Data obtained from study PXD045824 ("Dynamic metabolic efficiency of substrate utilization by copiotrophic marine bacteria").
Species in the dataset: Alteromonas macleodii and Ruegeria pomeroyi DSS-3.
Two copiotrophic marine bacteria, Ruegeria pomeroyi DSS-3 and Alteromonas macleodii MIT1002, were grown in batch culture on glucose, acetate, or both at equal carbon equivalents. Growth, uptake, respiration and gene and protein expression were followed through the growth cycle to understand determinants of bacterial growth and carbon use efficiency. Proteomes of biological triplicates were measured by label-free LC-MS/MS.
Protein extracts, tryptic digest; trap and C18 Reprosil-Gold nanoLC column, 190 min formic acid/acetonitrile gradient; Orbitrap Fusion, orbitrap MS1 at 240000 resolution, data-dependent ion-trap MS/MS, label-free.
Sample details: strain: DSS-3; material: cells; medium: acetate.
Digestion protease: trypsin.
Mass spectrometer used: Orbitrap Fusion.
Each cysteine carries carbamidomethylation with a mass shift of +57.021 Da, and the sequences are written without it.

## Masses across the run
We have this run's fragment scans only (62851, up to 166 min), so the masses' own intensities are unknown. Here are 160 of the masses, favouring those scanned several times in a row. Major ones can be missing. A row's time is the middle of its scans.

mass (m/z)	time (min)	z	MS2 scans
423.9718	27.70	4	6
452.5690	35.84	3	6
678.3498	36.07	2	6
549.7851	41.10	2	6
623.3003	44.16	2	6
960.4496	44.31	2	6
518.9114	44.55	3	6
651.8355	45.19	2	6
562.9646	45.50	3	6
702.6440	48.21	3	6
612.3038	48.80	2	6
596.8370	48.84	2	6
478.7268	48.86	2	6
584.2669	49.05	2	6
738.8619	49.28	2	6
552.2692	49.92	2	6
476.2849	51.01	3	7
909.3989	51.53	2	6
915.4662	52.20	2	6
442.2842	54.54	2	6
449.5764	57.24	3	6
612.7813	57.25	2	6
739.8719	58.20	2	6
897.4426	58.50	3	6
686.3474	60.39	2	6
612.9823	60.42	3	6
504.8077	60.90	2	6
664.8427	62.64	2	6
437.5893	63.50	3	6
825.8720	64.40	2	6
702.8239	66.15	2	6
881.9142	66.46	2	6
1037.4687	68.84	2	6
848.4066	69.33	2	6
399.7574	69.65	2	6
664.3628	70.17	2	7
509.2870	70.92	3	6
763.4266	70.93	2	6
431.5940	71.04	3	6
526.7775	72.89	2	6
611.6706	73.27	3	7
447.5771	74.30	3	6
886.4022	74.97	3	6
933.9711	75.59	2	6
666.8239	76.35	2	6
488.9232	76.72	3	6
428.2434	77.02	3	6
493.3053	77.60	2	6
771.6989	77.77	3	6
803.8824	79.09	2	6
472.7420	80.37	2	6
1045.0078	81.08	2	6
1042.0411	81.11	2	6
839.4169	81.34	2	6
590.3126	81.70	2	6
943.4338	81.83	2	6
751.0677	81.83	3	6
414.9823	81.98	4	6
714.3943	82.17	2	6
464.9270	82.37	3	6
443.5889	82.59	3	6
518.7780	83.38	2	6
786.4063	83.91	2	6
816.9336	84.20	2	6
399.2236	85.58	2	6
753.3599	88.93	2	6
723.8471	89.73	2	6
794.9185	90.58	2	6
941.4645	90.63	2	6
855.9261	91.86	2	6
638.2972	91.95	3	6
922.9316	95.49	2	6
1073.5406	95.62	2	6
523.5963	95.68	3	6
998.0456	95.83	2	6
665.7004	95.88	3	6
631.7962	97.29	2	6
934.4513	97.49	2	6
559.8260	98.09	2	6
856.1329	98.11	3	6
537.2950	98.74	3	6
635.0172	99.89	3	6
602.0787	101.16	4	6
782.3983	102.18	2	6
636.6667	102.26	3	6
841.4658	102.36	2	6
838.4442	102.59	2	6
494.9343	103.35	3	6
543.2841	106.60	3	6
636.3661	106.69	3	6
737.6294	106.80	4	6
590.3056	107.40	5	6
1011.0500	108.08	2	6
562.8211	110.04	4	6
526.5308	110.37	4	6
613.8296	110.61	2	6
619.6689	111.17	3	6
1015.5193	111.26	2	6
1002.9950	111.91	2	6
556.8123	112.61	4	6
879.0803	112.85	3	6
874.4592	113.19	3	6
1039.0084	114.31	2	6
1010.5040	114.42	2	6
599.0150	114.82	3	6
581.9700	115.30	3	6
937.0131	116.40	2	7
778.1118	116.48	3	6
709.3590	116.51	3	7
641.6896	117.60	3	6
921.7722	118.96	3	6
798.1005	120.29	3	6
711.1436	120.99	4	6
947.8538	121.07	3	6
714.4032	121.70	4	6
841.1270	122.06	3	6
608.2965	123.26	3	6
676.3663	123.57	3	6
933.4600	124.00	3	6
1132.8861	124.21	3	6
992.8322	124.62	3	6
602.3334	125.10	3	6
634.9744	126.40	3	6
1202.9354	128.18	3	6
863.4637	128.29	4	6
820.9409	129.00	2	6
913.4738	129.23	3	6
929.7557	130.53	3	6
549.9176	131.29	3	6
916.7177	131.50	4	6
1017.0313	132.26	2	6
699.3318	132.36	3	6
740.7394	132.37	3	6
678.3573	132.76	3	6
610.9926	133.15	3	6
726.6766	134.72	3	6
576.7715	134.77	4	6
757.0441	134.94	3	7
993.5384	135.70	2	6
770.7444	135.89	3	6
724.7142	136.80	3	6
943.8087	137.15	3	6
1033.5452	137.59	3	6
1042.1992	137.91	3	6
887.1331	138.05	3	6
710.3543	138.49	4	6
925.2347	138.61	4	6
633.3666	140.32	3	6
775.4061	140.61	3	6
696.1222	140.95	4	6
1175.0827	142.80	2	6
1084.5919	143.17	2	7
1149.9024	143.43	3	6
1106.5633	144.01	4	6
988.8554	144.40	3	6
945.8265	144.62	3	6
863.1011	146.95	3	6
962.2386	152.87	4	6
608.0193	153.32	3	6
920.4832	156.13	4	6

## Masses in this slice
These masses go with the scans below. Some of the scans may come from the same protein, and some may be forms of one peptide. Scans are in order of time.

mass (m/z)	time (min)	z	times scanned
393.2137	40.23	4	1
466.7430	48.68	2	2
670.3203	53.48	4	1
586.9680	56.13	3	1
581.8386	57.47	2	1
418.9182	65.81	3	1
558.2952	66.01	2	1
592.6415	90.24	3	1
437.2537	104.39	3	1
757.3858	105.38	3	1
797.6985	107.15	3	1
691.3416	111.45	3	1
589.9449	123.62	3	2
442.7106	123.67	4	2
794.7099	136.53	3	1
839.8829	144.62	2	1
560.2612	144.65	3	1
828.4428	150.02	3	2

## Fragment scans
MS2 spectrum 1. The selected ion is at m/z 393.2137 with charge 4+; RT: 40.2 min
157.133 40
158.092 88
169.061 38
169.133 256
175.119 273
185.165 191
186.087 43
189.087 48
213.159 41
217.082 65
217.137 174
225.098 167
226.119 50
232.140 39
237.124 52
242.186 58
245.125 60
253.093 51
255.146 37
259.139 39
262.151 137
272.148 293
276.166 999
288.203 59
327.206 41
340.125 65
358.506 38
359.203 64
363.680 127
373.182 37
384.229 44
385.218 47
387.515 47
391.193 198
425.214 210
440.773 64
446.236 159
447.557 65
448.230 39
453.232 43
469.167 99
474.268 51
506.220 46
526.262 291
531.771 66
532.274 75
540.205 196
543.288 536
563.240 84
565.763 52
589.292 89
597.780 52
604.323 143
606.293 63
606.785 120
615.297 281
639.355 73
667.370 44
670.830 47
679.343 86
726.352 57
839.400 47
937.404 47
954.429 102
Explained peaks:
175.119: y1 +R
276.166: y2 +T
391.193: y3 +D
506.220: y4 +D
563.240: y5 +G
565.763: y10²⁺
615.297: y11²⁺ +V
679.343: y12²⁺ +K
453.232: y12³⁺
213.159: b2 +VI
158.092: y1-NH3
259.139: y2-NH3
373.182: y3-H2O
606.293: y11-H2O²⁺
606.785: y11-NH3²⁺
670.830: y12-NH3²⁺
185.165: a2
385.218: int VER
Putative peptide: VIKVERPGQGDDTR
Reliability: 99%
Likely also present: SHDEALTYSR/3 at m/z 393.52, with b2 225.098, y2 262.151, b3 340.125, y3 425.214, b4 469.167, y4 526.262, b5 540.205

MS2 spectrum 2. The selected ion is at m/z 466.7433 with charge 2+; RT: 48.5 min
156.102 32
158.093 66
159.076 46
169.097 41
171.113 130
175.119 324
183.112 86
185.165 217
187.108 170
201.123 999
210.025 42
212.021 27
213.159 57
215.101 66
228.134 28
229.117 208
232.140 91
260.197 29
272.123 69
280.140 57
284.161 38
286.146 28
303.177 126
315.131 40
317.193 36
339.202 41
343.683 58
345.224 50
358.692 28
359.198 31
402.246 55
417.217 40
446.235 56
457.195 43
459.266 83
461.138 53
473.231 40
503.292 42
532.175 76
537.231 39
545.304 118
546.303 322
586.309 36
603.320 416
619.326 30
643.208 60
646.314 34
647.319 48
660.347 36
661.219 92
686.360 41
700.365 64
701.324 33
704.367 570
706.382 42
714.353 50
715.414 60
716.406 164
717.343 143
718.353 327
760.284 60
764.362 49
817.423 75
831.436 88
Explained peaks:
175.119: y1 +R
232.140: y2 +G
345.224: y3 +L
459.266: y4 +N
546.303: y5 +S
603.320: y6 +G
704.367: y7 +T
229.117: b2 +DL
158.093: y1-NH3
686.360: y7-H2O
343.683: y7-H2O²⁺
201.123: a2
159.076: int TG
171.113: int LG
228.134: int NL
Putative peptide: DLTGSNLGR
Reliability: 99%
Likely also present: VDGIVEAAR/2 at m/z 465.26, with b2 215.101, b3 272.123, y3 317.193, y4 446.235, y5 545.304, y7 715.414

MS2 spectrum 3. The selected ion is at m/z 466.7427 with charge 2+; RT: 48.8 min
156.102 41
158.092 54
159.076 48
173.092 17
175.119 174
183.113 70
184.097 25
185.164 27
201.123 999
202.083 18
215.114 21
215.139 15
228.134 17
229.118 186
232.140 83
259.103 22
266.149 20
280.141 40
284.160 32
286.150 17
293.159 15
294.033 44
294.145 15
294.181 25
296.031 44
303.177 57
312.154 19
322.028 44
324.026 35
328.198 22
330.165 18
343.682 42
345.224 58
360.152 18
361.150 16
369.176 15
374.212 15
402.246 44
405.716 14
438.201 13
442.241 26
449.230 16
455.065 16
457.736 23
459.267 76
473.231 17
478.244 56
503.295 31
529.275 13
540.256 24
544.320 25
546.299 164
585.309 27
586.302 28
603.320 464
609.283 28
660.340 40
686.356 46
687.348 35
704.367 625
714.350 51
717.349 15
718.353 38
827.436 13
Same precursor as scan 2 and at about the same time. The peaks in common include scan 2's b2, y1, y2, y3, y4, y5, y6 and y7.
Explained peaks:
175.119: y1 +R
232.140: y2 +G
345.224: y3 +L
459.267: y4 +N
546.299: y5 +S
603.320: y6 +G
704.367: y7 +T
229.118: b2 +DL
330.165: b3 +T
158.092: y1-NH3
215.114: y2-NH3
328.198: y3-NH3
442.241: y4-NH3
529.275: y5-NH3
585.309: y6-H2O
293.159: y6-H2O²⁺
686.356: y7-H2O
343.682: y7-H2O²⁺
312.154: b3-H2O
369.176: b4-H2O
201.123: a2
457.736: p-H2O²⁺
159.076: int TG
202.083: int SN
215.139: int LT
228.134: int NL
259.103: int GSN
360.152: int TGSN
Putative peptide: DLTGSNLGR
Reliability: 99%

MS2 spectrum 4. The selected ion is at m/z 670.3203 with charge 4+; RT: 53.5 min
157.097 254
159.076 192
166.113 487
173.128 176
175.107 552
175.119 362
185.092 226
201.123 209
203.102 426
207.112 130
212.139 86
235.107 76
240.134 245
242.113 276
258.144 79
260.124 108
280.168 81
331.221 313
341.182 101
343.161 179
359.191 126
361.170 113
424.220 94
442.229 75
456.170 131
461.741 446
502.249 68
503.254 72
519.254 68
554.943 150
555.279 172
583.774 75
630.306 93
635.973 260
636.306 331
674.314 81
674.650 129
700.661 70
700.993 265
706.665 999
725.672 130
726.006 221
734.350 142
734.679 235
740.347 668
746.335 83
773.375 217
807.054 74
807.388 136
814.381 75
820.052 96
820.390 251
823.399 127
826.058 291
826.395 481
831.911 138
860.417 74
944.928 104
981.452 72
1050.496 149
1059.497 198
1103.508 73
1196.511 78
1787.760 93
Explained peaks:
175.119: y1 +R
331.221: y2 +R
166.113: y2²⁺
280.168: y4²⁺ +LD
461.741: y7²⁺ +AYE
519.254: y8²⁺ +D
583.774: y9²⁺ +E
831.911: y13²⁺
554.943: y13³⁺
635.973: y15³⁺ +QD
674.314: y16³⁺ +D
1059.497: y17²⁺ +P
706.665: y17³⁺
740.347: y18³⁺ +T
807.054: y20³⁺ +TV
826.058: y21³⁺ +G
203.102: b2 +TT
260.124: b3 +G
361.170: b4 +T
823.399: y13-NH3²⁺
1050.496: y17-H2O²⁺
185.092: b2-H2O
242.113: b3-H2O
343.161: b4-H2O
442.229: b5-H2O
175.107: a2
159.076: int TG
173.128: int TV-CO
201.123: int TV
207.112: int AY-CO
235.107: int AY
240.134: int GTV-H2O
258.144: int GTV
341.182: int DKP
359.191: int TGTV
456.170: int PDQD
555.279: y13³⁺ iso1
636.306: y15³⁺ iso1
674.650: y16³⁺ iso1
807.388: y20³⁺ iso1
826.395: y21³⁺ iso1
Putative peptide: TTGTVTPDQDKPRDEDAYELDRR
Reliability: 99%

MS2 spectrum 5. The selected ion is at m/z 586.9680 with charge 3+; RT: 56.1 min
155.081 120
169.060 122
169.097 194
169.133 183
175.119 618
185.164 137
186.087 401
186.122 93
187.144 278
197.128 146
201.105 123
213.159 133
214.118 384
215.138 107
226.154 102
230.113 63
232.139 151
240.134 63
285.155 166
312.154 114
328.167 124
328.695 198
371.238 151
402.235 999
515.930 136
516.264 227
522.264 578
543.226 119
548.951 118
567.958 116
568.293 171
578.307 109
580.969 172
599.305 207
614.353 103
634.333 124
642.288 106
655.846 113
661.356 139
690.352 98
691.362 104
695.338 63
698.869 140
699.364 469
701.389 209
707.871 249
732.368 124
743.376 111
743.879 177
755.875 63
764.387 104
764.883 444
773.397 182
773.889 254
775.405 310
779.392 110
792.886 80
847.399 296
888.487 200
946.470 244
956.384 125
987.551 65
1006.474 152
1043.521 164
Explained peaks:
175.119: y1 +R
371.238: y3 +PV
186.122: y3²⁺
328.695: y5²⁺ +RE
707.871: y12²⁺
773.397: y13²⁺ +M
515.930: y13³⁺
548.951: y14³⁺ +V
567.958: y15³⁺ +G
214.118: b3 +GGV
792.886: b15²⁺
599.305: y10-NH3²⁺
655.846: y11-NH3²⁺
698.869: y12-H2O²⁺
699.364: y12-NH3²⁺
764.387: y13-H2O²⁺
764.883: y13-NH3²⁺
580.969: p-H2O³⁺
516.264: y13³⁺ iso1
568.293: y15³⁺ iso1
Putative peptide: GGVMSITGERDREPVR
Reliability: 90%
Likely also present: MPVDCAVPGTK/2 at m/z 587.78, with b3 328.167, y4 402.235, y7 732.368, y8 847.399, y9 946.470, y10 1043.521

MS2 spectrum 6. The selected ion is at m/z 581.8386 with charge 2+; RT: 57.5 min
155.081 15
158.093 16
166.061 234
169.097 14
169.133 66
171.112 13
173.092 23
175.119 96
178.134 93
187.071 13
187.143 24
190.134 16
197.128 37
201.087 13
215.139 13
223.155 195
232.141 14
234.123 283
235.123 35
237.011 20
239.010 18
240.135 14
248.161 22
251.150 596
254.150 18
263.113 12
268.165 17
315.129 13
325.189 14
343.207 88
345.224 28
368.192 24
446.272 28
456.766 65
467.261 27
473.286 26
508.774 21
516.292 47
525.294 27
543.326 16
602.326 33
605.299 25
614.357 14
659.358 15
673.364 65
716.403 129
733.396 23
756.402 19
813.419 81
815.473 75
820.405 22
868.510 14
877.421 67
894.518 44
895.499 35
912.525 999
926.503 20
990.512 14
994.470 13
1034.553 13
Explained peaks:
175.119: y1 +R
232.141: y2 +G
345.224: y3 +L
446.272: y4 +T
716.403: y7 +GNV
815.473: y8 +V
912.525: y9 +P
456.766: y9²⁺
525.294: y10²⁺ +H
251.150: b2 +LH
158.093: y1-NH3
894.518: y9-H2O
895.499: y9-NH3
516.292: y10-H2O²⁺
223.155: a2
169.133: int PV-CO
171.112: int LG
187.143: int TL-CO
197.128: int PV
215.139: int TL
254.150: int PVG
368.192: int PVGN
467.261: int PVGNV
Putative peptide: LHPVGNVTLGR
Reliability: 99%
Likely also present: ATLGM[Oxidation]AEQGLR/2 at m/z 581.80, with b2 173.092, y4 473.286, y5 602.326, y6 673.364, y8 877.421

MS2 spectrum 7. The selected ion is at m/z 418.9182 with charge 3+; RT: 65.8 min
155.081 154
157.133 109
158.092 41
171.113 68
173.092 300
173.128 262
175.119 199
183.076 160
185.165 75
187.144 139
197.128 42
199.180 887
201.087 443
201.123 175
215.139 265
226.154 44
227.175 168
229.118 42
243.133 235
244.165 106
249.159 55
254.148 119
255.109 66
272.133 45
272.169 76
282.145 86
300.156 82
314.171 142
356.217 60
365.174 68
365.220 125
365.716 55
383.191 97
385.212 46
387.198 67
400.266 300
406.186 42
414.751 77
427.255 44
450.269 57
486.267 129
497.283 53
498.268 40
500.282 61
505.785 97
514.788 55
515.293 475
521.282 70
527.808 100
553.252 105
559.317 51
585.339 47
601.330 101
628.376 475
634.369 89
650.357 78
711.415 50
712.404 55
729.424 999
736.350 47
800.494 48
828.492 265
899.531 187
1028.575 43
Explained peaks:
244.165: y2 +PK
400.266: y3 +R
515.293: y4 +D
628.376: y5 +L
729.424: y6 +T
365.220: y6²⁺
828.492: y7 +V
414.751: y7²⁺
899.531: y8 +A
450.269: y8²⁺
1028.575: y9 +E
514.788: y9²⁺
227.175: b2 +LI
356.217: b3 +E
427.255: b4 +A
226.154: y2-H2O
497.283: y4-H2O
498.268: y4-NH3
711.415: y6-H2O
712.404: y6-NH3
505.785: y9-H2O²⁺
199.180: a2
171.113: int AV
173.092: int EA-CO
173.128: int VT-CO
183.076: int EA-H2O
187.144: int TL-CO
197.128: int TL-H2O
201.087: int EA
201.123: int VT
215.139: int TL
229.118: int LD
243.133: int IE
272.133: int DR
282.145: int EAV-H2O
300.156: int EAV
314.171: int IEA
486.267: int TLDR
Putative peptide: LIEAVTLDRPK
Reliability: 99%

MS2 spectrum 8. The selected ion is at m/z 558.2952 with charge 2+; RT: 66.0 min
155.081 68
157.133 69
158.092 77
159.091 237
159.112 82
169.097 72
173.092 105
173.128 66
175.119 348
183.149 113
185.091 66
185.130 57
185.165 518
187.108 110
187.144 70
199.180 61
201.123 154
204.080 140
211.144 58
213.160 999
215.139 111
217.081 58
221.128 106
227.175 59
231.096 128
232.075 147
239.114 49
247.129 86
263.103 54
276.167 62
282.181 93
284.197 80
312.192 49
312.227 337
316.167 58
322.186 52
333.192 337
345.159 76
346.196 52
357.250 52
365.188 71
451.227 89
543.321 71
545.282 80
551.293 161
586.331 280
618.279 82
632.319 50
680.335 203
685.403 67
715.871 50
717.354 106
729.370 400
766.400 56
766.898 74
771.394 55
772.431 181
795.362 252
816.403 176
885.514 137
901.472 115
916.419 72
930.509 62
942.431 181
Explained peaks:
175.119: y1 +R
545.282: y4 +PCL
632.319: y5 +S
729.370: y6 +P
365.188: y6²⁺
816.403: y7 +S
187.108: b2 +VS
158.092: y1-NH3
169.097: b2-H2O
282.181: b3-H2O
159.112: a2
Putative peptide: VSLSPSPCLR
Reliability: 99%

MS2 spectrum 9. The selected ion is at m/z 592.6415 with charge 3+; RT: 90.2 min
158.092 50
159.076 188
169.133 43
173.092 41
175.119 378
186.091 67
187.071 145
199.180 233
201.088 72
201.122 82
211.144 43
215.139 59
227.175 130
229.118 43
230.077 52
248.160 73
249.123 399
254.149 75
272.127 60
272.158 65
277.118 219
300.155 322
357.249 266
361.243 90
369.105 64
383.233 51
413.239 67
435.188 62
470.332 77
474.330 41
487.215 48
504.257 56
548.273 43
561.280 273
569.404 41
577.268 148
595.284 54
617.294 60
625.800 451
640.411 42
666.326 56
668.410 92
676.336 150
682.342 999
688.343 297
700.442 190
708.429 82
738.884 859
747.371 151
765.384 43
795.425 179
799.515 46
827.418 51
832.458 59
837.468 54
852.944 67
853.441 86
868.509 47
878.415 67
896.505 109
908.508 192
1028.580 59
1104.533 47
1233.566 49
Explained peaks:
175.119: y1 +R
688.343: y6
504.257: y8²⁺ +YR
561.280: y9²⁺ +N
625.800: y10²⁺ +E
682.342: y11²⁺ +L
738.884: y12²⁺ +L
795.425: y13²⁺ +I
852.944: y14²⁺ +D
187.071: b2 +AD
300.155: b3 +I
413.239: b4 +L
158.092: y1-NH3
827.418: y7-NH3
1104.533: y9-NH3
1233.566: y10-NH3
159.076: a2
272.158: a3
199.180: int IL-CO
201.122: int DI-CO
227.175: int IL
229.118: int DI
254.149: int PGV
853.441: y14²⁺ iso1
Putative peptide: ADILLENYRPGVMER
Reliability: 99%

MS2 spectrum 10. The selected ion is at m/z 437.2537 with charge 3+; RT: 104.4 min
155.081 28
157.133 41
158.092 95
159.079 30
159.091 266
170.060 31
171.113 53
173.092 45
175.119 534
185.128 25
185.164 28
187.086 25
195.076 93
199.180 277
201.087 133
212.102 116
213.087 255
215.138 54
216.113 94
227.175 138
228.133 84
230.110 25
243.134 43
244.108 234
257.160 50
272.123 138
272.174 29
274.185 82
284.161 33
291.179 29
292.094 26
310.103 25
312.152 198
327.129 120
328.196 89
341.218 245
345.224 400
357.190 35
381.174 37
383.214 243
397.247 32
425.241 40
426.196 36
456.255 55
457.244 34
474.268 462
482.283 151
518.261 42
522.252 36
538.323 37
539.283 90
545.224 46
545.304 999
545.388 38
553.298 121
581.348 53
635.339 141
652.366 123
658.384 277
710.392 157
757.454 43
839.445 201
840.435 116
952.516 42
Explained peaks:
175.119: y1 +R
274.185: y2 +V
345.224: y3 +A
474.268: y4 +E
545.304: y5 +A
658.384: y6 +L
757.454: y7 +V
227.175: b2 +LL
341.218: b3 +N
553.298: b5 +PD
652.366: b6 +V
158.092: y1-NH3
257.160: y2-NH3
328.196: y3-NH3
456.255: y4-H2O
457.244: y4-NH3
952.516: y9-NH3
635.339: b6-NH3
199.180: a2
157.133: int LA-CO
173.092: int AE-CO
185.128: int LA
201.087: int AE
212.102: int NP
213.087: int PD
228.133: int LN
272.123: int AEA
327.129: int NPD
425.241: int PDVL
426.196: int NPDV
Putative peptide: LLNPDVLAEAVR
Reliability: 99%
Likely also present: LGWLEEVVAHR/3 at m/z 436.91, with b2 171.113, b3 357.190, y3 383.214, y4 482.283, y5 581.348, y6 710.392

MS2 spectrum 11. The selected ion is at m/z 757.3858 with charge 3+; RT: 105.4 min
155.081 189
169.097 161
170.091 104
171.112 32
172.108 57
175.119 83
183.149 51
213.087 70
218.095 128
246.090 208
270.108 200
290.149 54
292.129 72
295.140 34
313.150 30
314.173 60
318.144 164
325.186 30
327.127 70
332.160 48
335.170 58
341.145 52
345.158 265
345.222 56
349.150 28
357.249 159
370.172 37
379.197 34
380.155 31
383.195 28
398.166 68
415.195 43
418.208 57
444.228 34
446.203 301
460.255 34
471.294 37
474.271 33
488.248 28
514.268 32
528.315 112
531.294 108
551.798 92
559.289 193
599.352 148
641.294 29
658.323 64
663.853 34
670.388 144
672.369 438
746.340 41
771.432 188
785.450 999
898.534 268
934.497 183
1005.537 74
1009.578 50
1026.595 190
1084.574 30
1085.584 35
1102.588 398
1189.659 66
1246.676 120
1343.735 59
Explained peaks:
357.249: y3 +PIK
471.294: y4 +N
528.315: y5 +G
599.352: y6 +A
670.388: y7 +A
771.432: y8 +T
934.497: y9 +Y
1005.537: y10 +A
1102.588: y11 +P
551.798: y11²⁺
246.090: b2 +NM
345.158: b3 +V
444.228: b4 +V
658.323: b6 +DV
1084.574: y11-H2O
641.294: b6-NH3
218.095: a2
270.108: int GPD
314.173: int VVD
325.186: int NPI
327.127: int GPDG
332.160: int PAY
341.145: int PDGA
383.195: int LGPD
1085.584: y11-H2O iso1
Putative peptide: NMVVDVLGPDGAPAYTAAGNPIK
Reliability: 99%

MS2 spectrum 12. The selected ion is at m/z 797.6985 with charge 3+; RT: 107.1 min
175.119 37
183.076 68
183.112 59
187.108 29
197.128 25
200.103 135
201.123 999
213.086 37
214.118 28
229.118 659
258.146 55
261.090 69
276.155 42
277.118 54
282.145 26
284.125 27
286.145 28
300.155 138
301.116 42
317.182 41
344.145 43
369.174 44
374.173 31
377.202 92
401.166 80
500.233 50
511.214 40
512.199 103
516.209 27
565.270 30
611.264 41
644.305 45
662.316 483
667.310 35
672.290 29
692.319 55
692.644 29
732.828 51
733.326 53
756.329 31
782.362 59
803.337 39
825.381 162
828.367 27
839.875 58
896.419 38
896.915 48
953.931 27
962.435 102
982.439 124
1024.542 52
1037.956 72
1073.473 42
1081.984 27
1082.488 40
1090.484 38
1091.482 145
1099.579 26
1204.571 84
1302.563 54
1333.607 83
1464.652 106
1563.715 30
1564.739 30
Explained peaks:
276.155: y2 +EK
377.202: y3 +T
565.270: y5 +GM
662.316: y6 +P
825.381: y7 +Y
962.435: y8 +H
1091.482: y9 +E
1204.571: y10 +I
1333.607: y11 +E
667.310: y11²⁺
1464.652: y12 +M
732.828: y12²⁺
1563.715: y13 +V
782.362: y13²⁺
839.875: y14²⁺ +D
896.419: y15²⁺ +L
953.931: y16²⁺ +D
982.439: y17²⁺ +G
1081.984: y19²⁺ +AQ
229.118: b2 +DL
300.155: b3 +A
828.367: b8
258.146: y2-H2O
644.305: y6-H2O
1073.473: y9-H2O
1037.956: y18-NH3²⁺
282.145: b3-H2O
201.123: a2
200.103: int AQ
261.090: int ME
301.116: int QGD
344.145: int DLD
374.173: int MEI
401.166: int GDLD
516.209: int PGMTE
733.326: y12²⁺ iso1
896.915: y15²⁺ iso1
1082.488: y19²⁺ iso1
Putative peptide: DLAQGDLDVMEIEHYPGMTEK
Reliability: 99%

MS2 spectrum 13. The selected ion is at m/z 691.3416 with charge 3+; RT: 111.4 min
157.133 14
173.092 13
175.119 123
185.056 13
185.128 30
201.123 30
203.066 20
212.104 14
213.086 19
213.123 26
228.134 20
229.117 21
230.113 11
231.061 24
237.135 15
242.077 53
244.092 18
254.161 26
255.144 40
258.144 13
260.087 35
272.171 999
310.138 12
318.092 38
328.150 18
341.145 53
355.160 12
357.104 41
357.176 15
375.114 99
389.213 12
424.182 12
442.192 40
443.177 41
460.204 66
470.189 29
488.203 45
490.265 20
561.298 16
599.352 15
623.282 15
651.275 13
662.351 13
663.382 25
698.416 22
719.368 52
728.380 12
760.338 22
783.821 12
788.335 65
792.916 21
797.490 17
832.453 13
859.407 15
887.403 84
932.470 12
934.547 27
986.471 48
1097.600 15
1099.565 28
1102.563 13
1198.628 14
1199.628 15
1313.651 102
Explained peaks:
175.119: y1 +R
272.171: y2 +P
599.352: y5 +LVD
698.416: y6 +V
797.490: y7 +V
934.547: y8 +H
1097.600: y9 +Y
792.916: y13²⁺
260.087: b3 +GSD
375.114: b4 +D
488.203: b5 +L
254.161: y2-H2O
255.144: y2-NH3
242.077: b3-H2O
357.104: b4-H2O
470.189: b5-H2O
460.204: a5
185.056: int SD-H2O
201.123: int DL-CO
203.066: int SD
213.086: int PD
229.117: int DL
231.061: int DD
237.135: int HV
244.092: int DQ
318.092: int SDD
341.145: int PDQ
651.275: int PDQFY
788.335: int PDQFYH
Putative peptide: GSDDLPDQFYHVVLVDPR
Reliability: 99%

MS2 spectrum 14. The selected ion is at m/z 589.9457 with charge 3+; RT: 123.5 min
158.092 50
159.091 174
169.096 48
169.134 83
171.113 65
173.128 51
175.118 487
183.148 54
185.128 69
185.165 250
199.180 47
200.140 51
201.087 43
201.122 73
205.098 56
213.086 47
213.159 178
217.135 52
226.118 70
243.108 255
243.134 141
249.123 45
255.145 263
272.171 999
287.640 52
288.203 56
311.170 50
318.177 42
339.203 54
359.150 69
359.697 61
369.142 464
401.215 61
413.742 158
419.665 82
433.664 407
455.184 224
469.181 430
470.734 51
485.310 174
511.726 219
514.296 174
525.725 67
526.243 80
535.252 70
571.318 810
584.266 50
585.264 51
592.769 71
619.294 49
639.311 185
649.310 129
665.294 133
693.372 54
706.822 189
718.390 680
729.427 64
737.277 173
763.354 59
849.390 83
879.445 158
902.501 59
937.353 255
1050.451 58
Explained peaks:
175.118: y1 +R
718.390: y6
359.697: y6²⁺
937.353: b7
469.181: b7²⁺
1050.451: b8 +L
525.725: b8²⁺
158.092: y1-NH3
584.266: p-NH3³⁺
Putative peptide: CFDDNERLTLPMTR
Reliability: 25%

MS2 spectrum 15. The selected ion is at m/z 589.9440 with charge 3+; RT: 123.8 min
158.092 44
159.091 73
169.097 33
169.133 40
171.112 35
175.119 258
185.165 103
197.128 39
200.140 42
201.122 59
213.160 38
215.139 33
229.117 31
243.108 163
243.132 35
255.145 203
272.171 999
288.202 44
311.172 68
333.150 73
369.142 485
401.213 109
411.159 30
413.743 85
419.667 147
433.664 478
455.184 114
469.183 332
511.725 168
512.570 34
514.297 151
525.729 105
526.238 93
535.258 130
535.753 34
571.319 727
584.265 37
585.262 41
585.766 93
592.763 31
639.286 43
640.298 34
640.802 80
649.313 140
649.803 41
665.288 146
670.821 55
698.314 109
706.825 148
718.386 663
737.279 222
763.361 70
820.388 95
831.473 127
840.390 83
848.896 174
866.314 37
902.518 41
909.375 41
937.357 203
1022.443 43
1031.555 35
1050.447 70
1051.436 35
Explained peaks:
175.119: y1 +R
718.386: y6
831.473: y7 +L
937.357: b7
469.183: b7²⁺
1050.447: b8 +L
525.729: b8²⁺
158.092: y1-NH3
1022.443: a8
584.265: p-NH3³⁺
Putative peptide: CFDDNERLTLPMTR
Reliability: 45%

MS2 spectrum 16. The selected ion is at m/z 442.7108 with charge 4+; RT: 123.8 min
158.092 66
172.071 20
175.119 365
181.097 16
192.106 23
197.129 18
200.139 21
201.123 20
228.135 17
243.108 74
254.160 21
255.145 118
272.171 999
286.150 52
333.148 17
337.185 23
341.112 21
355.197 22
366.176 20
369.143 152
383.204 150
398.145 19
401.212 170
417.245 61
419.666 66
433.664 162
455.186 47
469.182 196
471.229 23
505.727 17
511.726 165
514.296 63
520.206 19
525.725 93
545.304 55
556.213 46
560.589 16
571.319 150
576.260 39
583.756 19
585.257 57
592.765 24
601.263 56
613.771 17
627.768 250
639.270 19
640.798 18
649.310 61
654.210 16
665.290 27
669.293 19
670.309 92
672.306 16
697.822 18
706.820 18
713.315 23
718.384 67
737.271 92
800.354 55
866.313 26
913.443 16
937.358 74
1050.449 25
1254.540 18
Explained peaks:
175.119: y1 +R
718.384: y6
937.358: b7
469.182: b7²⁺
1050.449: b8 +L
525.725: b8²⁺
576.260: b9²⁺ +T
158.092: y1-NH3
672.306: b11-H2O²⁺
Putative peptide: CFDDNERLTLPMTR
Reliability: 55%

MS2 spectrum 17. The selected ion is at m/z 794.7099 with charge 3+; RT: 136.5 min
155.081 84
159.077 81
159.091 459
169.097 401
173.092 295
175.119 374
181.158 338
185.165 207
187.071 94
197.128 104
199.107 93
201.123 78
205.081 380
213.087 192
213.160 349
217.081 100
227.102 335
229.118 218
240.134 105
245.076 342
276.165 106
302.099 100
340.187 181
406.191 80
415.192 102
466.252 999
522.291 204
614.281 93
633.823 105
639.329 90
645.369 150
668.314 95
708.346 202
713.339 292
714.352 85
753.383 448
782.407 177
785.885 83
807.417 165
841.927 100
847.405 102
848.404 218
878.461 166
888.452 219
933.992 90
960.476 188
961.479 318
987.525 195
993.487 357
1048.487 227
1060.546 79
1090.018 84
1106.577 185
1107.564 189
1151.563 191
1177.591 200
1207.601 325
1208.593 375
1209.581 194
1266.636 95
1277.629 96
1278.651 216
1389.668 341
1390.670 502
Explained peaks:
205.081: y2 +AD
169.097: b2 +AP
240.134: b3 +A
639.329: b13²⁺
753.383: b15²⁺ +LD
960.476: b18²⁺ +WLD
187.071: y2-H2O
159.091: immonium W
Putative peptide: APAPDLDADRAAILDWLDEGAAD via the M+1 peak
Reliability: 90%

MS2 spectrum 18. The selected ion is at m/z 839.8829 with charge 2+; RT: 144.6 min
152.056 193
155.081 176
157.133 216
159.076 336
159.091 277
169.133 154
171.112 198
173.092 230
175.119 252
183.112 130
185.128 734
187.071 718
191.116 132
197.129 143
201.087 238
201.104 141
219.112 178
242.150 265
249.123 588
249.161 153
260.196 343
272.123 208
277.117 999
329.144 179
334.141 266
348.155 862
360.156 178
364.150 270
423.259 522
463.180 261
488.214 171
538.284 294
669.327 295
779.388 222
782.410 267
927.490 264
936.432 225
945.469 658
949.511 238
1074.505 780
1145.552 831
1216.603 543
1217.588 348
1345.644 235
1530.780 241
Explained peaks:
260.196: y2 +LK
423.259: y3 +Y
538.284: y4 +D
669.327: y5 +M
782.410: y6 +L
945.469: y7 +Y
1074.505: y8 +E
1145.552: y9 +A
1216.603: y10 +A
1345.644: y11 +E
187.071: b2 +DA
334.141: b3 +F
463.180: b4 +E
159.076: a2
173.092: int EA-CO
191.116: int AF-CO
201.087: int EA
219.112: int AF
249.123: int FE-CO
272.123: int EAA
277.117: int FE
348.155: int AFE
360.156: int LMD
364.150: int AEY
Putative peptide: DAFEAAEYLMDYLK
Reliability: 99%

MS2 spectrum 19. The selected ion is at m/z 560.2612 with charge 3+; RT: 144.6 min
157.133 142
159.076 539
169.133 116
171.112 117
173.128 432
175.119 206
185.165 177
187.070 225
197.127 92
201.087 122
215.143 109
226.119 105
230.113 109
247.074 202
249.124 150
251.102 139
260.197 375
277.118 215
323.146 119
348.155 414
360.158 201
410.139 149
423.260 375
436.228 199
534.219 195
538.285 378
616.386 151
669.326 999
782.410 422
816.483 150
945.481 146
The same neutral mass as scan 18, at another charge and at about the same time. The peaks in common include scan 18's b2, y2, y3, y4, y5, y6 and y7.
Explained peaks:
260.197: y2 +LK
423.260: y3 +Y
538.285: y4 +D
669.326: y5 +M
782.410: y6 +L
945.481: y7 +Y
187.070: b2 +DA
534.219: b5 +FEA
159.076: a2
201.087: int EA
247.074: int MD
249.124: int FE-CO
277.118: int FE
348.155: int AFE
360.158: int LMD
410.139: int MDY
Putative peptide: DAFEAAEYLMDYLK
Reliability: 99%

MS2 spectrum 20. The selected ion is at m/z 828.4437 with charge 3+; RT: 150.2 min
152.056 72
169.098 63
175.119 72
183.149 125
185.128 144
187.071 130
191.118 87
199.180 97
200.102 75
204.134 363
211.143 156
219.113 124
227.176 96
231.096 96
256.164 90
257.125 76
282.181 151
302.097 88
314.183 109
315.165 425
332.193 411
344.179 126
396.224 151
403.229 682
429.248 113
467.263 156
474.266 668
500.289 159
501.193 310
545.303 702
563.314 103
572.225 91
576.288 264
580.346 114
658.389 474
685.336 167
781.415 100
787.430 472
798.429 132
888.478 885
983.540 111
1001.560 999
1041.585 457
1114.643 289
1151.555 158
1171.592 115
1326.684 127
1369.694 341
Explained peaks:
175.119: y1 +R
1369.694: y10
685.336: y10²⁺
798.429: y12²⁺ +IL
888.478: b8
1001.560: b9 +I
1114.643: b10 +L
983.540: b9-H2O
Putative peptide: IGLFTLQDILFHLPHRYEDR
Reliability: 50%

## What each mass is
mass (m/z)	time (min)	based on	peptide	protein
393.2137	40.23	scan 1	VIKVERPGQGDDTR	CaiB/BaiF family protein (Q5LRT4)
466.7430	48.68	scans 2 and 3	DLTGSNLGR	mgtE
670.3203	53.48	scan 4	TTGTVTPDQDKPRDEDAYELDRR	mgtE
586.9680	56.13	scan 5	GGVMSITGERDREPVR	CaiB/BaiF family protein (Q5LRT4)
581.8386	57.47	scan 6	LHPVGNVTLGR	mgtE
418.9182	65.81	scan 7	LIEAVTLDRPK	CaiB/BaiF family protein (Q5LRT4)
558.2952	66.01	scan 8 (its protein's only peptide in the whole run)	VSLSPSPCLR	Transcriptional regulator, AsnC family (Q5LKR4) (rests on one peptide)
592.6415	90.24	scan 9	ADILLENYRPGVMER	CaiB/BaiF family protein (Q5LRT4)
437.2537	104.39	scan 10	LLNPDVLAEAVR	mgtE
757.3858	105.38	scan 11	NMVVDVLGPDGAPAYTAAGNPIK	CaiB/BaiF family protein (Q5LRT4)
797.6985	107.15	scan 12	DLAQGDLDVMEIEHYPGMTEK	Molybdopterin synthase catalytic subunit (Q5LMD1)
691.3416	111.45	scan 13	GSDDLPDQFYHVVLVDPR	mgtE
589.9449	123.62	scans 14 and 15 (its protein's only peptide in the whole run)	CFDDNERLTLPMTR (only a guess)	Site-specific recombinase, phage integrase family (Q5LQT3), if the peptide is right (rests on one peptide)
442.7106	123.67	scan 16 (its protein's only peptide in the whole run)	CFDDNERLTLPMTR (uncertain)	Site-specific recombinase, phage integrase family (Q5LQT3), if the peptide is right (rests on one peptide)
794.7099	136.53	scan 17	APAPDLDADRAAILDWLDEGAAD via the M+1 peak	CaiB/BaiF family protein (Q5LRT4)
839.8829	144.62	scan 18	DAFEAAEYLMDYLK	Molybdopterin synthase catalytic subunit (Q5LMD1)
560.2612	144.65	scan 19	DAFEAAEYLMDYLK	Molybdopterin synthase catalytic subunit (Q5LMD1)
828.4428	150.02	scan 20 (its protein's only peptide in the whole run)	IGLFTLQDILFHLPHRYEDR (uncertain)	recG, if the peptide is right (rests on one peptide)

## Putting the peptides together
- Scans 1, 5, 7, 9, 11 and 17: 6 peptides of CaiB/BaiF family protein (SPO2040, Q5LRT4). These scans cover residues 33-46, 89-103, 146-161, 287-297, 330-352 and 363-385 of its 385 residues.
- Scans 2, 3, 4, 6, 10 and 13: 5 peptides of Magnesium transporter MgtE (mgtE, Q5LP93). These scans cover residues 2-24, 95-106, 177-205 and 360-368 of its 463 residues.
- Scans 12, 18 and 19: 2 peptides of Molybdopterin synthase catalytic subunit (SPO3633, Q5LMD1). These scans cover residues 38-58 and 103-116 of its 147 residues.